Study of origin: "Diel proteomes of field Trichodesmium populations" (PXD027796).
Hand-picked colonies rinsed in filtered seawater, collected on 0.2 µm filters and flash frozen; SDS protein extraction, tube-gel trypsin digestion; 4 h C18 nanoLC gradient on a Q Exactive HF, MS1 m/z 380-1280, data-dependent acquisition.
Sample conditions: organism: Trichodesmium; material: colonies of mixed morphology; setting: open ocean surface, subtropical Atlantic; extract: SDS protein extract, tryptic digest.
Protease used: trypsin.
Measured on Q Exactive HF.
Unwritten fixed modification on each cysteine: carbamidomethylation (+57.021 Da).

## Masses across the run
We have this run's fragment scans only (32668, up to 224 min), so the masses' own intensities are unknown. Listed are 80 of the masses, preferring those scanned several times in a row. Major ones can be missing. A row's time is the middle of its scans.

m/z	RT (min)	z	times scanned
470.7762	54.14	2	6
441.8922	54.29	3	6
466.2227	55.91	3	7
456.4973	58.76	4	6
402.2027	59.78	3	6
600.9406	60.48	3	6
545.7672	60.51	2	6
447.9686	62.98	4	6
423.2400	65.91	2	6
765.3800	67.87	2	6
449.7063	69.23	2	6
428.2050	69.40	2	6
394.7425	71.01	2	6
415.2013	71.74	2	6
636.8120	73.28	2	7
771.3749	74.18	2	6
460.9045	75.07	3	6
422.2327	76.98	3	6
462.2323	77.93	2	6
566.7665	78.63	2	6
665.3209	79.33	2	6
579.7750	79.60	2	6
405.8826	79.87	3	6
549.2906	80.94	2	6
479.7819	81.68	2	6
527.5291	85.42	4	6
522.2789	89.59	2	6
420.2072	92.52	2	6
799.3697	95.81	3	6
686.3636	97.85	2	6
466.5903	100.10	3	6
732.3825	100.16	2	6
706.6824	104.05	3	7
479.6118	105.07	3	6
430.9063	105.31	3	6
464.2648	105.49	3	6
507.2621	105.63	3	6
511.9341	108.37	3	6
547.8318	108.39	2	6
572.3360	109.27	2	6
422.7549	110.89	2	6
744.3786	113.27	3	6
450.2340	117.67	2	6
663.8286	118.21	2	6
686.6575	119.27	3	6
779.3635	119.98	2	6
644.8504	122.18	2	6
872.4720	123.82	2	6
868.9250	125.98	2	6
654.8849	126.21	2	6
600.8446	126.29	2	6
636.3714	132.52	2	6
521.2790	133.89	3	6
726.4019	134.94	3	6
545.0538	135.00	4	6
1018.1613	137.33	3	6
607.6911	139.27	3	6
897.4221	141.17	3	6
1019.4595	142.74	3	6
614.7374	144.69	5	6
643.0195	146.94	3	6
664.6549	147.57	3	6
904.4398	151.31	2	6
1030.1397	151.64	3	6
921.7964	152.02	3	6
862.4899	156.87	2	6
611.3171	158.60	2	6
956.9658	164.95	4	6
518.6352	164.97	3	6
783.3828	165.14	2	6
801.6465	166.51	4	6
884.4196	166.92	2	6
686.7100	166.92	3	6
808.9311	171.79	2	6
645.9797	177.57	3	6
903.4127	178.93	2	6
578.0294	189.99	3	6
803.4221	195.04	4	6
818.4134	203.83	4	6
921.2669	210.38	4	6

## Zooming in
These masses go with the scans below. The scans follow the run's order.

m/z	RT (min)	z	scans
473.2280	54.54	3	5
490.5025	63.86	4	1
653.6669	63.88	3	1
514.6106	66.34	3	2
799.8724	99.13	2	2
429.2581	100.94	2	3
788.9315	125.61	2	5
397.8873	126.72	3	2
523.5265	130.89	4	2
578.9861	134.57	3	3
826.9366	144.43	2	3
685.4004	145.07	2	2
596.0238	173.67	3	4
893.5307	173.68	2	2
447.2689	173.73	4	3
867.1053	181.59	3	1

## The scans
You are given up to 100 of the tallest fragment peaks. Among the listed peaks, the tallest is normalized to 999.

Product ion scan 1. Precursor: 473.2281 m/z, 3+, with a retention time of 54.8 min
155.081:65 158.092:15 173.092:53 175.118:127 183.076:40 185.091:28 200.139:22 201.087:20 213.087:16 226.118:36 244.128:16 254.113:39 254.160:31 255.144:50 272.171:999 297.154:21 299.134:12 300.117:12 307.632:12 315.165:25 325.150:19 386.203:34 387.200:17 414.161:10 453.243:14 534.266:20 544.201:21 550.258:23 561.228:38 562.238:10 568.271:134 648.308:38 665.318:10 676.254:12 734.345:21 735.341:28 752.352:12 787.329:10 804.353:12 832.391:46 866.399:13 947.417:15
First choice: EAAAKDPSNFDPR
Confidence: 99%
Fragment ions: 158.092 is y(1)-NH3+; 173.092 is a(2)+; 175.118 is y(1)+; 183.076 is b(2)-H2O+; 185.091 is internal PS; 200.139 is internal AK; 201.087 is b(2)+; 213.087 is internal DP; 244.128 is a(3)+; 254.113 is b(3)-H2O+; 254.160 is y(2)-H2O+; 255.144 is y(2)-NH3+; 272.171 is y(2)+; 299.134 is internal PSN; 300.117 is internal DPS; 315.165 is internal AKD; 325.150 is b(4)-H2O+; 386.203 is internal AAKD; 387.200 is y(3)+; 414.161 is internal DPSN; 453.243 is b(5)-H2O+; 534.266 is y(4)+; 561.228 is internal PSNFD; 568.271 is b(6)-H2O+; 648.308 is y(5)+; 665.318 is b(7)-H2O+; 735.341 is y(6)+; 752.352 is b(8)-H2O+; 832.391 is y(7)+; 866.399 is b(9)-H2O+; 947.417 is y(8)+

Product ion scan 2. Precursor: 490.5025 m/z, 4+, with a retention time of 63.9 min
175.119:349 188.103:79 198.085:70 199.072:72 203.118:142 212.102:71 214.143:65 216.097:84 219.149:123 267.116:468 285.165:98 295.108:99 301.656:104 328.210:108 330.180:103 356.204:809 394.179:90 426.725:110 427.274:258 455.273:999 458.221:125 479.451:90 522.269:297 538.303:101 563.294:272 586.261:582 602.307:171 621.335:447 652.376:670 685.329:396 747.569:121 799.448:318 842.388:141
First choice: RQAVM[Oxidation]NTQNTFYSVKR
Confidence: 90%
Fragment ions: 175.119 is y(1)+; 188.103 is internal NT-CO; 198.085 is internal NT-H2O; 216.097 is internal NT; 285.165 is b(2)+; 301.656 is b(5)++; 328.210 is a(3)+; 356.204 is b(3)+; 427.274 is a(4)+; 455.273 is b(4)+; 602.307 is b(5)+; 652.376 is y(5)+; 799.448 is y(6)+

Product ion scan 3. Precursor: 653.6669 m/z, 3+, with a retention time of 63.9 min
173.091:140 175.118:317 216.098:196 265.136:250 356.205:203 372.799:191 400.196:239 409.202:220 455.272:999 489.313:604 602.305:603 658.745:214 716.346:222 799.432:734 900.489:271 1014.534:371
Same neutral mass as scan 2, in a different charge state and at about the same time. Recurring here: scan 2's b(3)+, b(4)+, b(5)+, y(1)+ and y(6)+.
First choice: RQAVM[Oxidation]NTQNTFYSVKR
Confidence: 99%
Fragment ions: 175.118 is y(1)+; 216.098 is internal NT; 356.205 is b(3)+; 400.196 is b(7)-H2O++; 409.202 is b(7)++; 455.272 is b(4)+; 489.313 is y(4)+; 602.305 is b(5)+; 716.346 is b(6)+; 799.432 is y(6)+; 900.489 is y(7)+; 1014.534 is y(8)+

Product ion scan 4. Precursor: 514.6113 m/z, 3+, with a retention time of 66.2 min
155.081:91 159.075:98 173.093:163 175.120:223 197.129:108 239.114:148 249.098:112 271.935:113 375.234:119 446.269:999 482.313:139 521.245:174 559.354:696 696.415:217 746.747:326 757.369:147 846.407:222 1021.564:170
First choice: GPTHQPVEHIASLR
Confidence: 99%
Fragment ions: 155.081 is b(2)+; 159.075 is internal AS; 175.120 is y(1)+; 197.129 is internal PV; 239.114 is internal TH; 375.234 is y(3)+; 446.269 is y(4)+; 521.245 is b(5)+; 559.354 is y(5)+; 696.415 is y(6)+; 846.407 is b(8)+; 1021.564 is y(9)+

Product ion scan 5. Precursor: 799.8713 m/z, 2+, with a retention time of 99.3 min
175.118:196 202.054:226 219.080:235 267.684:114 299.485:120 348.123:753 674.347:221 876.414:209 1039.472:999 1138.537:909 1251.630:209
First choice: AM[Oxidation]EIVYSDQELER
Confidence: 99%
Fragment ions: 175.118 is y(1)+; 219.080 is b(2)+; 348.123 is b(3)+; 674.347 is y(5)+; 876.414 is y(7)+; 1039.472 is y(8)+; 1138.537 is y(9)+; 1251.630 is y(10)+

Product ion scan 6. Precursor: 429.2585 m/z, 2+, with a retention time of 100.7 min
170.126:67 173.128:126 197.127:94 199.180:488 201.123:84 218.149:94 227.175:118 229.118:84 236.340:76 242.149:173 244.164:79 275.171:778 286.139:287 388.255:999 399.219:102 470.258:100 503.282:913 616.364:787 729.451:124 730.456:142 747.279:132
First choice: GALIDIGAK
Confidence: 95%
Fragment ions: 199.180 is internal LI-CO; 201.123 is y(2)-NH3+; 218.149 is y(2)+; 227.175 is internal LI; 229.118 is internal ID; 242.149 is b(3)+; 275.171 is y(3)+; 286.139 is internal DIG; 388.255 is y(4)+; 470.258 is b(5)+; 503.282 is y(5)+; 616.364 is y(6)+; 729.451 is y(7)+

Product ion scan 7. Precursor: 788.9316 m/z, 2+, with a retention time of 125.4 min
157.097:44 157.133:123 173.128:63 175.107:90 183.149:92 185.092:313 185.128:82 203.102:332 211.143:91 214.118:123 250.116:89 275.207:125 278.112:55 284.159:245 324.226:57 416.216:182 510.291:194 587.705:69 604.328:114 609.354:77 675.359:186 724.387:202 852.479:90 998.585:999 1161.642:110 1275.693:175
First choice: TTVNYPILADVDKK
Confidence: 99%
Fragment ions: 157.133 is internal LA-CO; 175.107 is a(2)+; 183.149 is internal PI-CO; 185.092 is b(2)-H2O+; 185.128 is internal LA; 203.102 is b(2)+; 211.143 is internal PI; 214.118 is internal VN; 250.116 is internal NY-CO; 275.207 is y(2)+; 278.112 is internal NY; 284.159 is b(3)-H2O+; 324.226 is internal PIL; 416.216 is b(4)+; 510.291 is internal PILAD; 604.328 is y(5)+; 675.359 is y(6)+; 998.585 is y(9)+; 1161.642 is y(10)+; 1275.693 is y(11)+

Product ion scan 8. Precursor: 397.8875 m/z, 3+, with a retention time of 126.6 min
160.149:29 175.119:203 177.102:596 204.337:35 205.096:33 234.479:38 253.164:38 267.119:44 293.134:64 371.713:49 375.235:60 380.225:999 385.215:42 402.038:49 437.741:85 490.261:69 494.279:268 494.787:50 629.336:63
First choice: GFLDIRDTVR
Confidence: 99%
Fragment ions: 175.119 is y(1)+; 177.102 is a(2)+; 205.096 is b(2)+; 371.713 is y(6)-NH3++; 375.235 is y(3)+; 380.225 is y(6)++; 437.741 is y(7)++; 490.261 is y(4)+; 494.279 is y(8)++; 629.336 is y(5)-NH3+

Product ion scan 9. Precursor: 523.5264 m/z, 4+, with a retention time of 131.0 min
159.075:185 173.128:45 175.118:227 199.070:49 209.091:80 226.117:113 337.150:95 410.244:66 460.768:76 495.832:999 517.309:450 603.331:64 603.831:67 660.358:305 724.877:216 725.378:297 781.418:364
First choice: SAENKLENGDITVREFIR
Confidence: 99%
Fragment ions: 159.075 is b(2)+; 175.118 is y(1)+; 410.244 is y(6)++; 460.768 is y(7)++; 517.309 is y(8)++; 603.331 is y(10)++; 603.831 is y(10)++ 13C; 660.358 is y(11)++; 724.877 is y(12)++; 725.378 is y(12)++ 13C; 781.418 is y(13)++

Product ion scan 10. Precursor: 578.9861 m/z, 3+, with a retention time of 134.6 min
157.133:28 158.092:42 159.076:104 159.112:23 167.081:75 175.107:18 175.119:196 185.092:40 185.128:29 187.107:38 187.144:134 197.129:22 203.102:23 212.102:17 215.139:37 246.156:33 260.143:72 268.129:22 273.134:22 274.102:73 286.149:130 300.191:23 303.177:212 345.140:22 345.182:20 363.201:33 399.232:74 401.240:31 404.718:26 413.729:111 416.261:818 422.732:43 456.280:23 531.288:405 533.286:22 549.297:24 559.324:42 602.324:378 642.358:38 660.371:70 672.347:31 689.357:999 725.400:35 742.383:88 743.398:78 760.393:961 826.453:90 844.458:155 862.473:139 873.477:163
First choice: MKSVLTTTIASADLGGR[Methyl]
Confidence: 85%
Fragment ions: 157.133 is internal IA-CO; 159.076 is internal AS; 159.112 is internal SV-CO; 175.107 is internal TT-CO; 185.092 is internal TT-H2O; 185.128 is internal IA; 187.107 is internal SV; 187.144 is internal LT-CO; 197.129 is internal LT-H2O; 203.102 is internal TT; 215.139 is internal LT; 246.156 is y(2)+; 260.143 is b(2)+; 274.102 is internal SAD; 286.149 is y(3)-NH3+; 300.191 is internal SVL; 303.177 is y(3)+; 345.140 is internal ASAD; 345.182 is y(7)++; 399.232 is y(4)-NH3+; 401.240 is internal SVLT; 416.261 is y(4)+; 422.732 is b(8)-H2O++; 531.288 is y(5)+; 559.324 is b(5)+; 602.324 is y(6)+; 642.358 is b(6)-H2O+; 660.371 is b(6)+; 689.357 is y(7)+; 742.383 is y(8)-H2O+; 760.393 is y(8)+; 844.458 is b(8)-H2O+; 862.473 is b(8)+; 873.477 is y(9)+

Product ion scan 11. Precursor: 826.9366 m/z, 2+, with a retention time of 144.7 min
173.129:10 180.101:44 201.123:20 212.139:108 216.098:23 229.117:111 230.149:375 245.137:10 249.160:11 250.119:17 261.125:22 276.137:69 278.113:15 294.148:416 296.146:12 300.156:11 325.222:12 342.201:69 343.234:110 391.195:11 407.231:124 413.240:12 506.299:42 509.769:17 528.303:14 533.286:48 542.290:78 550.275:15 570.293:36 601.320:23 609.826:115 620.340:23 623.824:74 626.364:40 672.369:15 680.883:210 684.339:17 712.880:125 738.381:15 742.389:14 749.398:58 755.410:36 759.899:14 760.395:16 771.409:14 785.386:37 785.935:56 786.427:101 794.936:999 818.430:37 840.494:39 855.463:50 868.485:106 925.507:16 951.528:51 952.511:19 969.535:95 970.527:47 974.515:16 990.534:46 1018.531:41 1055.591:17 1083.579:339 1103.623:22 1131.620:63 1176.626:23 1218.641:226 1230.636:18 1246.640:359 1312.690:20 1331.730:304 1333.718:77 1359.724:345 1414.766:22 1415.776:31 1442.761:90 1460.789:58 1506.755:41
First choice: LDLAGRELTNYLM[Oxidation]K
Confidence: 99%
Fragment ions: 201.123 is a(2)+; 216.098 is internal TN; 229.117 is b(2)+; 230.149 is y(2)-CH4SO+; 250.119 is internal NY-CO; 261.125 is internal LM[Oxidation]; 276.137 is y(2)-H2O+; 278.113 is internal NY; 294.148 is y(2)+; 300.156 is internal DLA; 342.201 is b(3)+; 343.234 is y(3)-CH4SO+; 391.195 is internal NYL; 407.231 is y(3)+; 413.240 is b(4)+; 506.299 is y(4)-CH4SO+; 533.286 is b(10)-H2O++; 542.290 is b(10)++; 570.293 is y(4)+; 620.340 is y(5)-CH4SO+; 623.824 is b(11)++; 626.364 is b(6)+; 680.883 is y(12)-CH4SO++; 684.339 is y(5)+; 712.880 is y(12)++; 738.381 is b(7)-NH3+; 755.410 is b(7)+; 785.386 is y(6)+; 794.936 is p-CH4SO++; 818.430 is p-NH3++; 840.494 is a(8)+; 868.485 is b(8)+; 951.528 is b(9)-H2O+; 952.511 is b(9)-NH3+; 969.535 is b(9)+; 1083.579 is b(10)+; 1218.641 is a(11)+; 1246.640 is b(11)+; 1331.730 is a(12)+; 1359.724 is b(12)+; 1442.761 is b(13)-CH4SO+; 1506.755 is b(13)+

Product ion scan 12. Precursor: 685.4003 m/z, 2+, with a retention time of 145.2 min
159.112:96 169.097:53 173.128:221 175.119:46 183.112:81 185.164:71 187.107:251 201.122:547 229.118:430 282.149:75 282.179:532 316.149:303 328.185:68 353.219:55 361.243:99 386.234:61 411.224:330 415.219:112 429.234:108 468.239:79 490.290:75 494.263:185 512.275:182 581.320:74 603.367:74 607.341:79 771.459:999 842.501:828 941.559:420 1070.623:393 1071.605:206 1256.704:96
First choice: ISVEVAPALETIK
Confidence: 99%
Fragment ions: 159.112 is internal SV-CO; 169.097 is internal AP; 173.128 is a(2)+; 183.112 is b(2)-H2O+; 187.107 is internal SV; 201.122 is b(2)+; 229.118 is internal VE; 282.179 is b(3)-H2O+; 316.149 is internal SVE; 328.185 is internal VEV; 353.219 is internal APAL; 361.243 is y(3)+; 386.234 is y(7)++; 411.224 is b(4)-H2O+; 415.219 is internal SVEV; 429.234 is b(4)+; 490.290 is y(4)+; 581.320 is b(6)-H2O+; 603.367 is y(5)+; 771.459 is y(7)+; 842.501 is y(8)+; 941.559 is y(9)+; 1256.704 is y(12)+

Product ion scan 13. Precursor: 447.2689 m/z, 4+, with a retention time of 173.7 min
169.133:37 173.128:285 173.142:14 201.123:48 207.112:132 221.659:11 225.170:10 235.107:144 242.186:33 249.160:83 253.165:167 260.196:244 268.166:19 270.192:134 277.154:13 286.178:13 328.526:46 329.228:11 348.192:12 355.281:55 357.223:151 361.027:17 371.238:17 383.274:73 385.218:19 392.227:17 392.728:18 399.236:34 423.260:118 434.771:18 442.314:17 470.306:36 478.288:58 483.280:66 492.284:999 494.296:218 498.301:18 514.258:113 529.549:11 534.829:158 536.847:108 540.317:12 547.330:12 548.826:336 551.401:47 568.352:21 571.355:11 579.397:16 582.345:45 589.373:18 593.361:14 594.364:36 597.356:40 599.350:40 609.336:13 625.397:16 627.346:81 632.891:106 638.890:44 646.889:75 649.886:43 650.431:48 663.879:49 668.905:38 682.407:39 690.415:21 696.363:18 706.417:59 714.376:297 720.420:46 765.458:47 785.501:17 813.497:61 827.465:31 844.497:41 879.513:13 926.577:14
First choice: SLRLEDLRIPVAYLK
Confidence: 99%
Fragment ions: 173.128 is a(2)+; 201.123 is b(2)+; 207.112 is internal AY-CO; 235.107 is internal AY; 242.186 is y(2)-H2O+; 249.160 is internal YL-CO; 260.196 is y(2)+; 268.166 is internal PVA; 270.192 is internal LR; 277.154 is internal YL; 328.526 is b(8)+++; 329.228 is a(3)+; 348.192 is internal AYL; 357.223 is b(3)+; 383.274 is internal LRL; 385.218 is internal DLR; 399.236 is internal RLE; 423.260 is y(3)+; 442.314 is a(4)+; 470.306 is b(4)+; 483.280 is b(8)-H2O++; 492.284 is b(8)++; 494.296 is y(4)+; 498.301 is internal DLRI; 514.258 is internal RLED; 536.847 is y(9)++; 540.317 is b(9)-NH3++; 547.330 is b(14)+++; 548.826 is b(9)++; 571.355 is a(5)+; 593.361 is y(5)+; 594.364 is y(10)++; 597.356 is b(10)++; 599.350 is b(5)+; 646.889 is b(11)++; 649.886 is y(11)-H2O++; 682.407 is b(12)++; 690.415 is y(6)+; 696.363 is b(6)-H2O+; 706.417 is y(12)-H2O++; 714.376 is b(6)+; 827.465 is b(7)+

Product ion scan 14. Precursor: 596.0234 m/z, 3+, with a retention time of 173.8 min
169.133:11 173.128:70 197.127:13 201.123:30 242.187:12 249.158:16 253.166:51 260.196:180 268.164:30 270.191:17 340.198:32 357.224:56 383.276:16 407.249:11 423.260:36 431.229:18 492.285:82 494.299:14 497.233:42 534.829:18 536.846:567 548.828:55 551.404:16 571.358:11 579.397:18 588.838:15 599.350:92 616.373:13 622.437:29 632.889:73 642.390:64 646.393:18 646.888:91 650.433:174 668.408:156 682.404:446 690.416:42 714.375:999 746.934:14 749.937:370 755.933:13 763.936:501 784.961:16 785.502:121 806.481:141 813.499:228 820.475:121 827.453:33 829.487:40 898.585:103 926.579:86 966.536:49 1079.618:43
Same neutral mass as scan 13, at another charge and at about the same time. Recurring here: that scan's b(9)++, b(11)++, b(12)++, y(2)+, y(3)+, y(4)+, y(6)+ and y(9)++.
First choice: SLRLEDLRIPVAYLK
Confidence: 99%
Fragment ions: 169.133 is internal PV-CO; 173.128 is a(2)+; 197.127 is internal PV; 201.123 is b(2)+; 242.187 is y(2)-H2O+; 260.196 is y(2)+; 268.164 is internal PVA; 270.191 is internal LR; 340.198 is b(3)-NH3+; 357.224 is b(3)+; 383.276 is internal LRL; 423.260 is y(3)+; 431.229 is internal PVAY; 492.285 is b(8)++; 494.299 is y(4)+; 536.846 is y(9)++; 548.828 is b(9)++; 571.358 is a(5)+; 588.838 is b(10)-NH3++; 599.350 is b(5)+; 646.888 is b(11)++; 682.404 is b(12)++; 690.416 is y(6)+; 714.375 is b(6)+; 763.936 is b(13)++; 784.961 is y(13)-NH3++; 820.475 is b(14)++; 827.453 is b(7)+; 966.536 is b(8)-NH3+; 1079.618 is b(9)-NH3+

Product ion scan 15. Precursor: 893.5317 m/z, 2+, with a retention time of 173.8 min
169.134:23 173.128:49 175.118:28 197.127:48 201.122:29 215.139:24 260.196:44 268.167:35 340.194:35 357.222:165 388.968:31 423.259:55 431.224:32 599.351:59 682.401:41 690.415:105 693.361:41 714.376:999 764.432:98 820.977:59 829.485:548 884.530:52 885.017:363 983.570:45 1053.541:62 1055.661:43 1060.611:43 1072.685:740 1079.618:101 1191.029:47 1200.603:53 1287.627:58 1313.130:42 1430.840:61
The same neutral mass as scan 14, at another charge and at about the same time. Shared peaks include that scan's b(2)+, b(3)+, b(5)+, b(6)+, b(12)++, y(2)+, y(3)+ and y(6)+.
First choice: SLRLEDLRIPVAYLK
Confidence: 99%
Fragment ions: 169.134 is internal PV-CO; 173.128 is a(2)+; 197.127 is internal PV; 201.122 is b(2)+; 260.196 is y(2)+; 268.167 is internal PVA; 340.194 is b(3)-NH3+; 357.222 is b(3)+; 423.259 is y(3)+; 431.224 is internal PVAY; 599.351 is b(5)+; 682.401 is b(12)++; 690.415 is y(6)+; 714.376 is b(6)+; 884.530 is p-H2O++; 885.017 is p-NH3++; 983.570 is b(8)+; 1055.661 is y(9)-NH3+; 1072.685 is y(9)+; 1079.618 is b(9)-NH3+

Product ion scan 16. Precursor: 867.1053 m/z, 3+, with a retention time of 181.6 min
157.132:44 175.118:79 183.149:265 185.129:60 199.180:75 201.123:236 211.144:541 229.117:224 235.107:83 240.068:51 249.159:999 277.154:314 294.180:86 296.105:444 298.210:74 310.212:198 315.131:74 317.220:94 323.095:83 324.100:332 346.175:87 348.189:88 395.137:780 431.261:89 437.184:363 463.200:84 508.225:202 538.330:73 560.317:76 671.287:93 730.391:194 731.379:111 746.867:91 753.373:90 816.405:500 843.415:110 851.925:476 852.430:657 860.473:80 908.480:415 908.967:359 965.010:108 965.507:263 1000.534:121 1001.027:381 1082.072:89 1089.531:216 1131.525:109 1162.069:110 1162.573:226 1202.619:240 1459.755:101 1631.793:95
First choice: YICYALLAGDASVLNDRCLNGLK
Confidence: 99%
Fragment ions: 157.132 is internal AL-CO; 185.129 is internal AL; 235.107 is internal YA; 249.159 is a(2)+; 277.154 is b(2)+; 296.105 is internal CY-CO; 298.210 is internal ALL; 315.131 is internal AGDA; 317.220 is y(3)+; 324.100 is internal CY; 348.189 is internal YAL; 395.137 is internal CYA; 431.261 is y(4)+; 437.184 is b(3)+; 508.225 is internal ICYA; 671.287 is b(5)+; 730.391 is y(13)++; 816.405 is y(15)++; 843.415 is y(16)-NH3++; 851.925 is y(16)++; 852.430 is y(16)++ 13C; 860.473 is y(7)+; 908.480 is y(17)++; 965.010 is y(18)++; 1000.534 is y(19)++; 1082.072 is y(20)++; 1089.531 is y(9)+; 1162.069 is y(21)++; 1162.573 is y(21)++ 13C; 1202.619 is y(10)+; 1459.755 is y(13)+; 1631.793 is y(15)+

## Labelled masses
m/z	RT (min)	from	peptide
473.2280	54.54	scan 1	EAAAKDPSNFDPR
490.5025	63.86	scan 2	RQAVM[Oxidation]NTQNTFYSVKR
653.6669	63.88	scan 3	RQAVM[Oxidation]NTQNTFYSVKR
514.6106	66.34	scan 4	GPTHQPVEHIASLR
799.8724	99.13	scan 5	AM[Oxidation]EIVYSDQELER
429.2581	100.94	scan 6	GALIDIGAK
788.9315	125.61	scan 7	TTVNYPILADVDKK
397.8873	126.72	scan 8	GFLDIRDTVR
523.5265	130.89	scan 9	SAENKLENGDITVREFIR
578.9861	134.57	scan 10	MKSVLTTTIASADLGGR[Methyl]
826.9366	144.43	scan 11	LDLAGRELTNYLM[Oxidation]K
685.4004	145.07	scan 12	ISVEVAPALETIK
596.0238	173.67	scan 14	SLRLEDLRIPVAYLK
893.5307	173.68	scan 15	SLRLEDLRIPVAYLK
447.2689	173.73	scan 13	SLRLEDLRIPVAYLK
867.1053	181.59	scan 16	YICYALLAGDASVLNDRCLNGLK